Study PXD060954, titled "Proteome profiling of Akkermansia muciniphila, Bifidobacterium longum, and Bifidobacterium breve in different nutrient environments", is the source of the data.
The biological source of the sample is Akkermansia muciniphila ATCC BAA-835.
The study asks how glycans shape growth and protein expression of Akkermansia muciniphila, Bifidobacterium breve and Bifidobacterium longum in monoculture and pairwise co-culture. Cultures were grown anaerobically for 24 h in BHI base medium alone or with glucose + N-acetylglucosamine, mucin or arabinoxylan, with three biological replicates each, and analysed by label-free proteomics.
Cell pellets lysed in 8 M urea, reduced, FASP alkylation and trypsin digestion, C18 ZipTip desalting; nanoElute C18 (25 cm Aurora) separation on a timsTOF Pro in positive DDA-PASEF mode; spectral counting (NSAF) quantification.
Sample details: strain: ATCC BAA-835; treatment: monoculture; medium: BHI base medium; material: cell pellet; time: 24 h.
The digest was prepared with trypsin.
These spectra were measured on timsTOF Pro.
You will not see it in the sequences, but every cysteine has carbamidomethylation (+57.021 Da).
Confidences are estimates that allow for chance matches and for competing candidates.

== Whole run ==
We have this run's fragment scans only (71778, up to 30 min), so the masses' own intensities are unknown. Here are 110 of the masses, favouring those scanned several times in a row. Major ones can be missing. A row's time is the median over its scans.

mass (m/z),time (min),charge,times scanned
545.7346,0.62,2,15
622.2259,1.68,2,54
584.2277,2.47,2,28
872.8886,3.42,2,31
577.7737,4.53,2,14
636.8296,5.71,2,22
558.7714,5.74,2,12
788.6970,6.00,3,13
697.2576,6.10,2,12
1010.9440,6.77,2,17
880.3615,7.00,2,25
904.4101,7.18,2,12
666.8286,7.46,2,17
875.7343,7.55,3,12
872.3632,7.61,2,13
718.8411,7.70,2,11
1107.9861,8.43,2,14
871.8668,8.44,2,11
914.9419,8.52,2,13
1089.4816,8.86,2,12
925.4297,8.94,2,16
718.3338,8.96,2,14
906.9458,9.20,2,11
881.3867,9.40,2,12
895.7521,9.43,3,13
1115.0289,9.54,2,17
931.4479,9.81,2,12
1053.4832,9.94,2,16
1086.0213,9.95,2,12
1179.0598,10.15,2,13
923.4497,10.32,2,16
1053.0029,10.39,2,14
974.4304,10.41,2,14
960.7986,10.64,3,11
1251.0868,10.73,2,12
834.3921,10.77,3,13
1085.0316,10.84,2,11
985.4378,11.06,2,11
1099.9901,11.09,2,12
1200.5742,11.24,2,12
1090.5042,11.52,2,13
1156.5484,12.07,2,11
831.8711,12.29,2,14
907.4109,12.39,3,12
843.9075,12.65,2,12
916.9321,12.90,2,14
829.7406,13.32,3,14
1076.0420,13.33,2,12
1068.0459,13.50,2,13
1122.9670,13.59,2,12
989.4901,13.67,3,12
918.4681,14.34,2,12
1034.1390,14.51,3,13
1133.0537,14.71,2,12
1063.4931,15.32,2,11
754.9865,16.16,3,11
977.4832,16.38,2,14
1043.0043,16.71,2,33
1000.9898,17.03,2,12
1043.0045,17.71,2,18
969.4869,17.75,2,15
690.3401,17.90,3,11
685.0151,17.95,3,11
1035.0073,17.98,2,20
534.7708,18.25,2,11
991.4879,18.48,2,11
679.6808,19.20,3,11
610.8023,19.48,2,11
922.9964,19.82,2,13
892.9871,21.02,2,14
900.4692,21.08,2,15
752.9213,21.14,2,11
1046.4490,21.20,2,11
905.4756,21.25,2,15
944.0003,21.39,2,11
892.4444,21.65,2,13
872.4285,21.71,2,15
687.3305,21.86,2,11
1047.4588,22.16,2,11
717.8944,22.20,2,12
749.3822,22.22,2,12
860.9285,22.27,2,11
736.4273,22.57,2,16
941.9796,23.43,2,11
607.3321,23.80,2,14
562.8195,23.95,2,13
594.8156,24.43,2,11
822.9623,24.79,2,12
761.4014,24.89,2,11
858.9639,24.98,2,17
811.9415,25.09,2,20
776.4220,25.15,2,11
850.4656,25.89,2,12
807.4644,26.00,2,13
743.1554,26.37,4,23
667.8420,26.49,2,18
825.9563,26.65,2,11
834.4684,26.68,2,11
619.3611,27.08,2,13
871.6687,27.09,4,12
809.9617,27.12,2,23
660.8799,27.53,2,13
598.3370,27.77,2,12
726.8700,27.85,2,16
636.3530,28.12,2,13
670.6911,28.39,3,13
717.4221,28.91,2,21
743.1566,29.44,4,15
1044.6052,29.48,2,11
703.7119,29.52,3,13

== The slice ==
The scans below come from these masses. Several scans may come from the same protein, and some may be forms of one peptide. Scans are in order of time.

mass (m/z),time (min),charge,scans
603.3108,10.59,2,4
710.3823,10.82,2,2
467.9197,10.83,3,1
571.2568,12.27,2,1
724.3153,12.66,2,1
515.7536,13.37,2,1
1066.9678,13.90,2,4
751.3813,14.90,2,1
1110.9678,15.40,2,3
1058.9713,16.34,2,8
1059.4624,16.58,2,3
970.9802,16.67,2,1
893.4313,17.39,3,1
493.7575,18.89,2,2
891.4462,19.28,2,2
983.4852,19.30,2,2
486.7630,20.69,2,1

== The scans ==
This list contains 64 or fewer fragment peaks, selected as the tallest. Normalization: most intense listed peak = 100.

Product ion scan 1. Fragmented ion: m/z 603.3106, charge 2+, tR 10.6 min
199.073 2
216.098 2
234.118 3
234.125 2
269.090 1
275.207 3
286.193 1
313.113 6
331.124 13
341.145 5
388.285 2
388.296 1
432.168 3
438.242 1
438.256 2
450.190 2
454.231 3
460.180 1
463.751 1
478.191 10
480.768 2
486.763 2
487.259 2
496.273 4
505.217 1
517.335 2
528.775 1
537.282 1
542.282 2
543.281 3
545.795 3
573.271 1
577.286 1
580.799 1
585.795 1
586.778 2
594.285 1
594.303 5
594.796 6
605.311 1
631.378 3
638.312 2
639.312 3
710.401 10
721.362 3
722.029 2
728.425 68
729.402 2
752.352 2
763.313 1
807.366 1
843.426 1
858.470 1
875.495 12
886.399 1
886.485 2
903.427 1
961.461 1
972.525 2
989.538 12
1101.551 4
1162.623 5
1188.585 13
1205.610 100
Best candidate: DTNFPNEIKK [99%]
Protein: Uncharacterized protein (Amuc_0338, B2UMX1)
Peak annotations: 275.207 y2, 388.296 y3, 517.335 y4, 631.378 y5, 728.425 y6, 875.495 y7, 438.256 y7^2, 989.538 y8, 545.795 y9^2, 331.124 b3, 478.191 b4, 858.470 y7-17, 972.525 y8-17, 486.763 y8-17^2, 537.282 y9-17^2, 199.073 b2-18, 313.113 b3-18, 460.180 b4-18, 594.303 precursor-18^2, 594.796 precursor-17^2, 1205.610 precursor, 216.098 internal-TN
Another precursor seems to contribute: QDPINPYGSSK, 2+, precursor 603.29. Ions: 341.145 b3, 454.231 b4, 638.312 y6, 752.352 y7

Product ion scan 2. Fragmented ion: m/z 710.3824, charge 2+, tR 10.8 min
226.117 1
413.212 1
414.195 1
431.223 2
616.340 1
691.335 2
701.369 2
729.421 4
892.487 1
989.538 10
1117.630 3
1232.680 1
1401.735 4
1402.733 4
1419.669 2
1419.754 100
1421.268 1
Best candidate: STNKPYPSGTVLR [90%]
Protein: Uncharacterized protein (Amuc_0338, B2UMX1)
Peak annotations: 729.421 y7, 892.487 y8, 989.538 y9, 1117.630 y10, 616.340 y11^2, 431.223 b4, 691.335 b6, 413.212 b4-18, 414.195 b4-17, 701.369 precursor-18^2, 1419.754 precursor

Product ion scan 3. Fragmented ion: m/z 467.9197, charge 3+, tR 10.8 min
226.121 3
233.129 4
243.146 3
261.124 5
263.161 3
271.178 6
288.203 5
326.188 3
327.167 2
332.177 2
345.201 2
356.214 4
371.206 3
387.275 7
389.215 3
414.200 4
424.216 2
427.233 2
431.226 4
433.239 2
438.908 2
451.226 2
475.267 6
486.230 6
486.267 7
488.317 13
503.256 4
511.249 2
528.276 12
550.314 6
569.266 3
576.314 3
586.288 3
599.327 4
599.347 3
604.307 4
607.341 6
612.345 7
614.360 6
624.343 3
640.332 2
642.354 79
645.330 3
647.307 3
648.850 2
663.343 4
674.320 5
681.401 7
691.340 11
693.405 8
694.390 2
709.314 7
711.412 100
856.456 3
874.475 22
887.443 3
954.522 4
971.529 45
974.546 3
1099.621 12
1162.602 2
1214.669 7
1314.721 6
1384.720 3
Relative to scan 2, this peptide measures about 18.01 Da lighter. The peaks in common include scan 2's b4 and b6. Moved by the same mass, divided by the ion's charge: that scan's y7 to 711.412, y8 to 874.475, y9 to 971.529, y10 to 1099.621, y11^2 to 607.341.
Best candidate: STNKPYPS[-18.0106]GTVLR [85%]
Protein: Uncharacterized protein (Amuc_0338, B2UMX1)
Peak annotations: 288.203 y2, 387.275 y3, 488.317 y4, 614.360 y6, 711.412 y7, 356.214 y7^2, 874.475 y8, 971.529 y9, 486.267 y9^2, 1099.621 y10, 550.314 y10^2, 607.341 y11^2, 1314.721 y12, 438.908 y12^3, 431.226 b4, 528.276 b5, 691.340 b6, 271.178 y2-17, 693.405 y7-18, 694.390 y7-17, 856.456 y8-18, 648.850 y12-18^2, 414.200 b4-17, 511.249 b5-17, 674.320 b6-17, 663.343 a6, 233.129 internal-PY-28, 243.146 internal-NK, 261.124 internal-PY, 327.167 internal-S[-18.0106]GTV, 389.215 internal-KPY, 424.216 internal-PS[-18.0106]GTV

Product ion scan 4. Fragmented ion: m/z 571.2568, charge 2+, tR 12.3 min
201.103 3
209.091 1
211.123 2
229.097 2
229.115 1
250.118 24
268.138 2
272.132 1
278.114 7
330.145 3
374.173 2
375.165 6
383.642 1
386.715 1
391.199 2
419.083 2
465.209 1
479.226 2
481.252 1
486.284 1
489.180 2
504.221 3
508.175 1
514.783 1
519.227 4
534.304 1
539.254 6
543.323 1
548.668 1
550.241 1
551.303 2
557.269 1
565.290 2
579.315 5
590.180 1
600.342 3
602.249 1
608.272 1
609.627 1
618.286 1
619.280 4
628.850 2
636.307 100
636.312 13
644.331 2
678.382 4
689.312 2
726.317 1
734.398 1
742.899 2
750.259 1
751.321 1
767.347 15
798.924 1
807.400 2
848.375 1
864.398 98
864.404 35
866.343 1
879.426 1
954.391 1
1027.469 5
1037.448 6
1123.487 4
Best candidate: NYPMPSYNR [99%]
Protein: Uncharacterized protein (Amuc_1412, B2UKW2)
Peak annotations: 539.254 y4, 636.312 y5, 767.347 y6, 864.404 y7, 1027.469 y8, 278.114 b2, 375.165 b3, 272.132 y2-17, 619.280 y5-17, 489.180 b4-17, 250.118 a2

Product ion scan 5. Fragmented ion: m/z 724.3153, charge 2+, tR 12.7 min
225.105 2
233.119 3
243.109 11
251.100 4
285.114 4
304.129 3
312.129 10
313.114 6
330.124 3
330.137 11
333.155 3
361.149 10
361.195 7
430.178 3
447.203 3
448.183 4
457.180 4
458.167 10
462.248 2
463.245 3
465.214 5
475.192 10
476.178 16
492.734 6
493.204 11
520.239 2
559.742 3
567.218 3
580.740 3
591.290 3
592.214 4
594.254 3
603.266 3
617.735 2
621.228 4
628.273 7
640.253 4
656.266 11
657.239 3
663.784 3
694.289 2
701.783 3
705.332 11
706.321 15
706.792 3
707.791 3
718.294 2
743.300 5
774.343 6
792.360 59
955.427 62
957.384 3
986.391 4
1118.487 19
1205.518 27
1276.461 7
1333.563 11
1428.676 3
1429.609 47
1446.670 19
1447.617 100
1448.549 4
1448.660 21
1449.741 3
Best candidate: NGASYYSNETWR [99%]
Protein: Uncharacterized protein (Amuc_1412, B2UKW2)
Peak annotations: 361.195 y2, 462.248 y3, 591.290 y4, 705.332 y5, 792.360 y6, 955.427 y7, 1118.487 y8, 559.742 y8^2, 1205.518 y9, 603.266 y9^2, 1333.563 y11, 243.109 b3, 330.137 b4, 493.204 b5, 656.266 b6, 743.300 b7, 986.391 b9, 774.343 y6-18, 594.254 y9-18^2, 312.129 b4-18, 313.114 b4-17, 475.192 b5-18, 476.178 b5-17, 628.273 a6, 1447.617 precursor, 251.100 internal-SY

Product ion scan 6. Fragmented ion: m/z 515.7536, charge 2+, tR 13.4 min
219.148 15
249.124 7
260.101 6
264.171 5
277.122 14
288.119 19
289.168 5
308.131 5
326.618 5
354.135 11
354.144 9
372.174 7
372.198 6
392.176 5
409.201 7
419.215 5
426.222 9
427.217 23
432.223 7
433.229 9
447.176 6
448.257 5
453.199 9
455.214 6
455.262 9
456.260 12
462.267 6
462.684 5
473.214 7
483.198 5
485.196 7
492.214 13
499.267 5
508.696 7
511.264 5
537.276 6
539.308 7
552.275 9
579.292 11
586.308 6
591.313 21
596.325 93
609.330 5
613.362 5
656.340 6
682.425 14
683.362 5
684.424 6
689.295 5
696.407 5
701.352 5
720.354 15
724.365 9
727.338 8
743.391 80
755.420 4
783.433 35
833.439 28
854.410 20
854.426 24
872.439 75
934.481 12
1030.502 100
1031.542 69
Best candidate: SAEFGLNHR [99%]
Protein: Uncharacterized protein (Amuc_1412, B2UKW2)
Peak annotations: 426.222 y3, 539.308 y4, 596.325 y5, 743.391 y6, 372.198 y6^2, 872.439 y7, 288.119 b3, 492.214 b5, 409.201 y3-17, 579.292 y5-17, 854.426 y7-18, 1030.502 precursor, 432.223 internal-FGLN

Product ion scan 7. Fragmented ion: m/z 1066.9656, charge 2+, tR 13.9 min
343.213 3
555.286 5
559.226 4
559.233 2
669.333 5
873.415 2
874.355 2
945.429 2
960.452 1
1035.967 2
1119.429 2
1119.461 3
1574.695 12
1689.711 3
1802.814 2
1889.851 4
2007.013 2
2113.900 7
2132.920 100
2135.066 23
Best candidate: ENSLDPM[+15.9949]AGQNSGFNPDPAR [99%]
Protein: Uncharacterized protein (Amuc_0338, B2UMX1)
Peak annotations: 343.213 y3, 555.286 y5, 669.333 y6, 873.415 y8, 960.452 y9, 1574.695 y15, 1689.711 y16, 1802.814 y17, 1889.851 y18, 945.429 y18^2, 559.233 b5, 874.355 b8, 2132.920 precursor

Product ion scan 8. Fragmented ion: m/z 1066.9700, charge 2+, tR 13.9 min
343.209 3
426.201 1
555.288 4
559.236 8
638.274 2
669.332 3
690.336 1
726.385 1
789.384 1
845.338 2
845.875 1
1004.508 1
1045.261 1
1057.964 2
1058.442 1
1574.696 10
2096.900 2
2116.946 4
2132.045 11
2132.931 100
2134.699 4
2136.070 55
Same precursor as scan 7 and at about the same time. Shared peaks include scan 7's b5, y3, y5, y6 and y15.
Best candidate: ENSLDPM[+15.9949]AGQNSGFNPDPAR [60%]
Protein: Uncharacterized protein (Amuc_0338, B2UMX1), if the peptide is right
Peak annotations: 343.209 y3, 555.288 y5, 669.332 y6, 1574.696 y15, 559.236 b5, 426.201 b4-18, 638.274 b6-18, 1057.964 precursor-18^2, 2132.931 precursor

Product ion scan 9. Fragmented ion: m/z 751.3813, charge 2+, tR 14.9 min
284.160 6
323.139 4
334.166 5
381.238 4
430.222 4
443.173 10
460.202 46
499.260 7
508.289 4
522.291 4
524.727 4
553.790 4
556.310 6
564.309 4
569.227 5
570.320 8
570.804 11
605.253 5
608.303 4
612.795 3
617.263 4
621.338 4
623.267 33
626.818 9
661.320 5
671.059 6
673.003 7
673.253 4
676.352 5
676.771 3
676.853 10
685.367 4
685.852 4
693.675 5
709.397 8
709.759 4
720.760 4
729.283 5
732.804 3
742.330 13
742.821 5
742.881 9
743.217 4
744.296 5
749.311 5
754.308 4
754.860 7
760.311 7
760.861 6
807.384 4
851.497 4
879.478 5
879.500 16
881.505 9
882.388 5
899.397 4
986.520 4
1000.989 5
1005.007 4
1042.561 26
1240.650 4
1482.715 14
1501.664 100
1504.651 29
Best candidate: VNERPIGIYPTEN [99%]
Protein: Uncharacterized protein (Amuc_0338, B2UMX1)
Peak annotations: 460.202 y4, 623.267 y5, 499.260 b4, 709.397 b6, 879.500 b8, 1042.561 b9, 570.320 b10^2, 1240.650 b11, 685.367 b12^2, 443.173 y4-17, 605.253 y5-18, 676.352 b12-18^2, 676.853 b12-17^2, 742.881 precursor-17^2

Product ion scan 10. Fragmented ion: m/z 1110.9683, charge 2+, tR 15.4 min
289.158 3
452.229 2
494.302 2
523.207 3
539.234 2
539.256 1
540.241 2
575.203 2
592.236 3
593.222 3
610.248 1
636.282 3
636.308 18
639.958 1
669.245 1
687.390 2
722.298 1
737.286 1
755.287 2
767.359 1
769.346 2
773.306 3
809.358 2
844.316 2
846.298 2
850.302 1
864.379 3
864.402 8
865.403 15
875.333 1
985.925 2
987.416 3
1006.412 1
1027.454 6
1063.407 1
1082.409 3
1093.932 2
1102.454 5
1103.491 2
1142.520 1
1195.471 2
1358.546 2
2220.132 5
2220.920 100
Relative to scan 4, this peptide measures about 1079.42 Da heavier. Shared peaks include that scan's y4, y5, y6, y7 and y8.
Best candidate: SYTNGSYSGYNYPMPSYNR [99%]
Protein: Uncharacterized protein (Amuc_1412, B2UKW2)
Peak annotations: 289.158 y2, 452.229 y3, 539.256 y4, 636.308 y5, 767.359 y6, 864.402 y7, 1027.454 y8, 985.925 y17^2, 523.207 b5, 610.248 b6, 773.306 b7, 592.236 b6-18, 593.222 b6-17, 755.287 b7-18, 1063.407 b10-17, 1102.454 precursor-17^2, 2220.920 precursor

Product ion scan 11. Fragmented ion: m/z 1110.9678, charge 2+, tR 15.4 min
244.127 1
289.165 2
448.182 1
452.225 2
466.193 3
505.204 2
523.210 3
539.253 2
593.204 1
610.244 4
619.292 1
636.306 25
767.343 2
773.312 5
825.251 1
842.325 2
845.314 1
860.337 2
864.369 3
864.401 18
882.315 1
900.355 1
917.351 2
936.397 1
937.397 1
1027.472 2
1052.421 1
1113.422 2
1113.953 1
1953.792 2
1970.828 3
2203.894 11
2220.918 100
Same precursor as scan 10 and at about the same time. The peaks in common include that scan's b7, y2, y3, y4, y5, y6, y7 and y8.
Best candidate: SYTNGSYSGYNYPMPSYNR [99%]
Protein: Uncharacterized protein (Amuc_1412, B2UKW2)
Peak annotations: 289.165 y2, 452.225 y3, 539.253 y4, 636.306 y5, 767.343 y6, 864.401 y7, 1027.472 y8, 1970.828 y17, 466.193 b4, 523.210 b5, 610.244 b6, 773.312 b7, 860.337 b8, 917.351 b9, 619.292 y5-17, 1953.792 y17-17, 448.182 b4-18, 505.204 b5-18, 842.325 b8-18, 2220.918 precursor

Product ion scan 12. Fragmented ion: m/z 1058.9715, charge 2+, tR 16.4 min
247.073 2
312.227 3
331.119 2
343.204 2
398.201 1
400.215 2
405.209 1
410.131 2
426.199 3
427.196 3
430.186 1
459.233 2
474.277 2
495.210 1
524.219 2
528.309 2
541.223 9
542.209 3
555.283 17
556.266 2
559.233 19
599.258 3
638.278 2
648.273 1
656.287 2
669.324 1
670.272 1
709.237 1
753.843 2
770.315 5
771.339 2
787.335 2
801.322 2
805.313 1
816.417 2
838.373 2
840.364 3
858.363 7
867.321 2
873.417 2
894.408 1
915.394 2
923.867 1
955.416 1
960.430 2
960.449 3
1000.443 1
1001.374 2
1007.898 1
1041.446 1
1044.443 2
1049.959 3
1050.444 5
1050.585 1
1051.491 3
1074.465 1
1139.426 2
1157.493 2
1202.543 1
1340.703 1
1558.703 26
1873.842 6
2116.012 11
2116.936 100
Compared with scan 7, this peptide measures about 15.99 Da lighter. Recurring here: scan 7's b5, y3, y5, y6, y8 and y9. Shifted by that mass: that scan's b8 to 858.363, y15 to 1558.703, y18 to 1873.842.
Best candidate: ENSLDPMAGQNSGFNPDPAR [99%]
Protein: Uncharacterized protein (Amuc_0338, B2UMX1)
Peak annotations: 343.204 y3, 555.283 y5, 669.324 y6, 873.417 y8, 960.449 y9, 1202.543 y11, 1558.703 y15, 1873.842 y18, 331.119 b3, 559.233 b5, 656.287 b6, 787.335 b7, 858.363 b8, 915.394 b9, 1157.493 b11, 771.339 y15-17^2, 426.199 b4-18, 541.223 b5-18, 542.209 b5-17, 638.278 b6-18, 770.315 b7-17, 840.364 b8-18, 1049.959 precursor-18^2, 1050.444 precursor-17^2, 2116.936 precursor, 599.258 internal-PMAGQN

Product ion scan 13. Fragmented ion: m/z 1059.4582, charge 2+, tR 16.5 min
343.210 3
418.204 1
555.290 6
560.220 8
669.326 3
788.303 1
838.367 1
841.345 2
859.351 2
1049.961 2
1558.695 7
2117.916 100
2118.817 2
Compared with scan 12, the neutral mass is about 0.97 Da heavier. Recurring here: scan 12's y3, y5, y6 and y15. Moved by the same mass: that scan's b5 to 560.220, b7 to 788.303, b8 to 859.351.
Best candidate: EN[+0.9840]SLDPMAGQNSGFNPDPAR [85%]
Protein: Uncharacterized protein (Amuc_0338, B2UMX1)
Peak annotations: 343.210 y3, 555.290 y5, 669.326 y6, 1558.695 y15, 560.220 b5, 788.303 b7, 859.351 b8, 841.345 b8-18, 2117.916 precursor

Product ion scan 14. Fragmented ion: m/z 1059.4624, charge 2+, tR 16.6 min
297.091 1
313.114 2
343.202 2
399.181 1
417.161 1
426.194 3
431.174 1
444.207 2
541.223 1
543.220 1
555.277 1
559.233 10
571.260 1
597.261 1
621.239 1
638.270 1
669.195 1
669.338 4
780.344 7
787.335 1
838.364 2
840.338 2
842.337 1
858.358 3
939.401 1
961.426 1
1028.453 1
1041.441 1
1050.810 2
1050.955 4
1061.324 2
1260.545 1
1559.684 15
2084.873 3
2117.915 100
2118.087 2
Best candidate: ENSLDPMAGQNSGFN[+0.9840]PDPAR [35%] / ENSLDPMAGQN[+0.9840]SGFNPDPAR [25%]
The fragments leave the site open.
Protein: Uncharacterized protein (Amuc_0338, B2UMX1), if the peptide is right
Peak annotations, assuming the first: 343.202 y3, 555.277 y5, 961.426 y9, 1260.545 y12, 1559.684 y15, 780.344 y15^2, 444.207 b4, 559.233 b5, 787.335 b7, 858.358 b8, 313.114 b3-18, 426.194 b4-18, 541.223 b5-18, 638.270 b6-18, 840.338 b8-18, 1050.955 precursor-17^2, 2117.915 precursor

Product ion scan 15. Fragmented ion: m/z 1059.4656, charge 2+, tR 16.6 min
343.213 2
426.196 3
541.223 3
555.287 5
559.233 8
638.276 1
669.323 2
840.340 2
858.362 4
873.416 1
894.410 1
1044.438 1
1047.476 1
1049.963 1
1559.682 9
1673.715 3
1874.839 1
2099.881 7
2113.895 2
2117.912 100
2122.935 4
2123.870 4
Same precursor as scan 13 and at about the same time. A modification may sit on another residue here, which would move the fragments between the two sites. Shared peaks include that scan's y3, y5 and y6.
Best candidate: ENSLDPMAGQN[+0.9840]SGFNPDPAR [50%] / ENSLDPMAGQ[+0.9840]NSGFNPDPAR [25%] / ENSLDPMAGQNSGFNPDPAR picked at isotope +1 [5%]
Protein: Uncharacterized protein (Amuc_0338, B2UMX1), if the peptide is right
Peak annotations, assuming the first: 343.213 y3, 555.287 y5, 669.323 y6, 873.416 y8, 1559.682 y15, 894.410 y17^2, 1874.839 y18, 559.233 b5, 858.362 b8, 426.196 b4-18, 541.223 b5-18, 638.276 b6-18, 2117.912 precursor

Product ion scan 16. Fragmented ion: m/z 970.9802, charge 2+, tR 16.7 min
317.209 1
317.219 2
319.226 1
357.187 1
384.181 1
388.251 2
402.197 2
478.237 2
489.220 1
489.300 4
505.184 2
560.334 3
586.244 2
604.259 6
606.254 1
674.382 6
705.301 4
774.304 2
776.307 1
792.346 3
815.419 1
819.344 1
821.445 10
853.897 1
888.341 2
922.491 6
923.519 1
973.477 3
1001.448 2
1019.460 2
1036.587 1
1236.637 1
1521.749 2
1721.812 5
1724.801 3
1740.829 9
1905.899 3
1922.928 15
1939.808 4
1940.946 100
Best candidate: SISNSDTSNLTFNATAGIK [99%]
Protein: Uncharacterized protein (Amuc_1412, B2UKW2)
Peak annotations: 317.219 y3, 388.251 y4, 489.300 y5, 560.334 y6, 674.382 y7, 821.445 y8, 922.491 y9, 1236.637 y12, 1740.829 y17, 402.197 b4, 489.220 b5, 604.259 b6, 705.301 b7, 792.346 b8, 1019.460 b10, 1521.749 y15-18, 384.181 b4-18, 586.244 b6-18, 1001.448 b10-18, 1940.946 precursor

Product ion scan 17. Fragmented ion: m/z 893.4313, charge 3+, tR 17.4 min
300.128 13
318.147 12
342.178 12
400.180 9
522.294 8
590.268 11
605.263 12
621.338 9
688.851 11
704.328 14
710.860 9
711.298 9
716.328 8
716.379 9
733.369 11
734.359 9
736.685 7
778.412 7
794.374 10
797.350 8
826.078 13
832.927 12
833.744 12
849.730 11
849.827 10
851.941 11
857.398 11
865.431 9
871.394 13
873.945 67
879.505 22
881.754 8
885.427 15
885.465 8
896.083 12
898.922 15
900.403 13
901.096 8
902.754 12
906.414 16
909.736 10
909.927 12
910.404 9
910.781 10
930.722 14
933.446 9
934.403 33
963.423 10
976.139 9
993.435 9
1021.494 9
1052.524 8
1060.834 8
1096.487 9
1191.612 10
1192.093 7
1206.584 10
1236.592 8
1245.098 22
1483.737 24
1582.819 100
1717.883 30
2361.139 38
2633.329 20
Best candidate: VNERPIGIYPTENVYPSGAM[+15.9949]GVQGN [45%] / VNERPIGIYPTENVYP[+15.9949]SGAMGVQGN [10%]
The fragments leave the site open.
Protein: Uncharacterized protein (Amuc_0338, B2UMX1), if the peptide is right
Peak annotations, assuming the first: 1096.487 y11, 879.505 b8, 1483.737 b13, 1582.819 b14, 2361.139 b22, 1245.098 b23^2, 300.128 y3-18, 400.180 y4-17, 733.369 b13-18^2, 1236.592 b23-17^2, 342.178 internal-GVQG

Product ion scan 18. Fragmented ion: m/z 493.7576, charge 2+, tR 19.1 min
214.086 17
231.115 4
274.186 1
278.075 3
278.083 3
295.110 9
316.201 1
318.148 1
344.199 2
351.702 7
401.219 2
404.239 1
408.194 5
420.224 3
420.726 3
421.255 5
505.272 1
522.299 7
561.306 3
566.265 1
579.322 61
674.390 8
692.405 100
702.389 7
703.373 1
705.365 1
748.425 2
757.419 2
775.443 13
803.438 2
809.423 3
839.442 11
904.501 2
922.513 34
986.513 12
Best candidate: FM[+15.9949]LGTFVR [99%]
Protein: Uncharacterized protein (Amuc_1412, B2UKW2)
Peak annotations: 274.186 y2, 421.255 y3, 522.299 y4, 579.322 y5, 692.405 y6, 839.442 y7, 420.224 y7^2, 295.110 b2, 408.194 b3, 566.265 b5, 505.272 y4-17, 561.306 y5-18, 674.390 y6-18, 775.443 y7-64, 401.219 b4-64, 986.513 precursor, 318.148 internal-M[+15.9949]LG, 420.726 y7^2 M+1

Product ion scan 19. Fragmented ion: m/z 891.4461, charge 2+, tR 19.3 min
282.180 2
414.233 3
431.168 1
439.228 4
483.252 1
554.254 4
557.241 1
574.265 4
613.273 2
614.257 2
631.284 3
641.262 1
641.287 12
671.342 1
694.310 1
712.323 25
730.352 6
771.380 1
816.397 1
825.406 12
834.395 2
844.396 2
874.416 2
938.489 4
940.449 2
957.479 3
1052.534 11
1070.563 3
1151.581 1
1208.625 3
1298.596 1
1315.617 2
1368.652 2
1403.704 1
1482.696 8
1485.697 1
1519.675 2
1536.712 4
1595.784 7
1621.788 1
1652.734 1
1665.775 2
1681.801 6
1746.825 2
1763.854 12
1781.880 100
Best candidate: VSLNCGVNLIASDYTR [99%]
Protein: Uncharacterized protein (Amuc_1412, B2UKW2)
Peak annotations: 439.228 y3, 554.254 y4, 641.287 y5, 712.323 y6, 825.406 y7, 938.489 y8, 1052.534 y9, 1208.625 y11, 1368.652 y12, 1482.696 y13, 1595.784 y14, 414.233 b4, 574.265 b5, 631.284 b6, 730.352 b7, 844.396 b8, 957.479 b9, 1070.563 b10, 694.310 y6-18, 1665.775 y15-17, 282.180 b3-18, 557.241 b5-17, 613.273 b6-18, 614.257 b6-17, 940.449 b9-17, 816.397 a8, 1781.880 precursor, 431.168 internal-NCGV

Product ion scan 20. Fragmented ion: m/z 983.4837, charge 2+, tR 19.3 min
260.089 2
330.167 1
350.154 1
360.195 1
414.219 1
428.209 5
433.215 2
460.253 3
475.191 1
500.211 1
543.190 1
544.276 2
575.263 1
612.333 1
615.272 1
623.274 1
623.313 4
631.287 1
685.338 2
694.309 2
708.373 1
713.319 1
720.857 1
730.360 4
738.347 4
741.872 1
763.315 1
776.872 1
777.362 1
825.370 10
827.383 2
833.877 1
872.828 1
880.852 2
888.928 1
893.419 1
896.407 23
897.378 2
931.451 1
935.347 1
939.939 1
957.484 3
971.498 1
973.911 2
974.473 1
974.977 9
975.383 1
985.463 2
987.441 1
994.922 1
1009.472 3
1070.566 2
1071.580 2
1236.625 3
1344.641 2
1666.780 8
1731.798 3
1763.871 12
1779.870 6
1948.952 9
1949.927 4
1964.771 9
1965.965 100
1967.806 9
Compared with scan 19, this peptide measures about 184.08 Da heavier. Shared peaks include that scan's b6, b7, b9 and b10. Moved by the same mass: that scan's y3 to 623.313 (y5 here), y5 to 825.370 (y7 here), y6 to 896.407 (y8 here), y9 to 1236.625 (y11 here), y13 to 1666.780 (y15 here).
Best candidate: VSLNCGVNLIASDYTRPS [99%]
Protein: Uncharacterized protein (Amuc_1412, B2UKW2)
Peak annotations: 460.253 y4, 623.313 y5, 738.347 y6, 825.370 y7, 896.407 y8, 1236.625 y11, 776.872 y14^2, 1666.780 y15, 1779.870 y16, 631.287 b6, 730.360 b7, 957.484 b9, 1070.566 b10, 1763.871 b16, 713.319 b7-17, 827.383 b8-17, 974.473 precursor-18^2, 974.977 precursor-17^2, 1965.965 precursor

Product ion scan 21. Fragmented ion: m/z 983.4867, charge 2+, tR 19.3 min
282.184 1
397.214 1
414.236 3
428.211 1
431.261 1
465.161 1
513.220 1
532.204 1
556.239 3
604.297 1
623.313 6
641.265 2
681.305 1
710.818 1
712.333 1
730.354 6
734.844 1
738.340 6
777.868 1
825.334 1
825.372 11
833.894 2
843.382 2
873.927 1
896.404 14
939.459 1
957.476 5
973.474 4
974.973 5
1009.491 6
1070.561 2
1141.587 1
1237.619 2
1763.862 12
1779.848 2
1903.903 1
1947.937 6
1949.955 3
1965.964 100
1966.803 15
The same precursor as scan 20 and at about the same time. Recurring here: scan 20's b9, b10, b16, y5, y6, y7, y8 and y16.
Best candidate: VSLNCGVNLIASDYTRPS [99%]
Protein: Uncharacterized protein (Amuc_1412, B2UKW2)
Peak annotations: 623.313 y5, 738.340 y6, 825.372 y7, 896.404 y8, 1009.491 y9, 833.894 y15^2, 1779.848 y16, 414.236 b4, 730.354 b7, 957.476 b9, 1070.561 b10, 1141.587 b11, 1763.862 b16, 282.184 b3-18, 712.333 b7-18, 939.459 b9-18, 873.927 b16-17^2, 974.973 precursor-17^2, 1965.964 precursor

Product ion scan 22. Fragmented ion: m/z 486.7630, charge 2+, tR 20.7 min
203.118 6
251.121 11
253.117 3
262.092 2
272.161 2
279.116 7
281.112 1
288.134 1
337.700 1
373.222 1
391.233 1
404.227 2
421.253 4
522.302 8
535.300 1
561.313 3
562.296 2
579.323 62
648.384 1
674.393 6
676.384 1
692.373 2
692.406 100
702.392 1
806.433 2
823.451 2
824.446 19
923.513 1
Best candidate: FMLGTFVR picked at isotope +2 [99%]
Protein: Uncharacterized protein (Amuc_1412, B2UKW2)
Peak annotations: 421.253 y3, 522.302 y4, 579.323 y5, 692.406 y6, 823.451 y7, 279.116 b2, 404.227 y3-17, 561.313 y5-18, 562.296 y5-17, 674.393 y6-18, 337.700 y6-18^2, 251.121 a2, 272.161 internal-LGT

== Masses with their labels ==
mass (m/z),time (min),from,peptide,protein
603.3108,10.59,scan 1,DTNFPNEIKK,Uncharacterized protein (B2UMX1)
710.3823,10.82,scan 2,STNKPYPSGTVLR,Uncharacterized protein (B2UMX1)
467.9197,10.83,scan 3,STNKPYPS[-18.0106]GTVLR,Uncharacterized protein (B2UMX1)
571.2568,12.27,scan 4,NYPMPSYNR,Uncharacterized protein (B2UKW2)
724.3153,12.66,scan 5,NGASYYSNETWR,Uncharacterized protein (B2UKW2)
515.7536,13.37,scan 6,SAEFGLNHR,Uncharacterized protein (B2UKW2)
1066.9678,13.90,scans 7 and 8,ENSLDPM[+15.9949]AGQNSGFNPDPAR,Uncharacterized protein (B2UMX1)
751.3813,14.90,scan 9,VNERPIGIYPTEN,Uncharacterized protein (B2UMX1)
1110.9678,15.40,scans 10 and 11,SYTNGSYSGYNYPMPSYNR,Uncharacterized protein (B2UKW2)
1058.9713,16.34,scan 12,ENSLDPMAGQNSGFNPDPAR,Uncharacterized protein (B2UMX1)
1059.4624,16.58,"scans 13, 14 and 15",EN[+0.9840]SLDPMAGQNSGFNPDPAR,Uncharacterized protein (B2UMX1)
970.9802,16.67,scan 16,SISNSDTSNLTFNATAGIK,Uncharacterized protein (B2UKW2)
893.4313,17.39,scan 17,VNERPIGIYPTENVYPSGAM[+15.9949]GVQGN (only a guess),"Uncharacterized protein (B2UMX1), if the peptide is right"
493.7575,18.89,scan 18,FM[+15.9949]LGTFVR,Uncharacterized protein (B2UKW2)
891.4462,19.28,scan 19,VSLNCGVNLIASDYTR,Uncharacterized protein (B2UKW2)
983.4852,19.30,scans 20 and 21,VSLNCGVNLIASDYTRPS,Uncharacterized protein (B2UKW2)
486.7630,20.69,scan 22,FMLGTFVR picked at isotope +2,Uncharacterized protein (B2UKW2)

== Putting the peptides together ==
- Scans 1, 2, 3, 7, 9, 12 and 13: 4 peptides of Uncharacterized protein (Amuc_0338, B2UMX1). These scans cover residues 38-50, 71-90 and 172-194 of its 198 residues. Scans 8, 14, 15 and 17 may belong here too.
- Scans 4, 5, 6, 10, 11, 16, 18, 19, 20, 21 and 22: 8 peptides of Uncharacterized protein (Amuc_1412, B2UKW2). These scans cover residues 268-276, 281-288, 301-312, 325-361 and 375-393 of its 404 residues.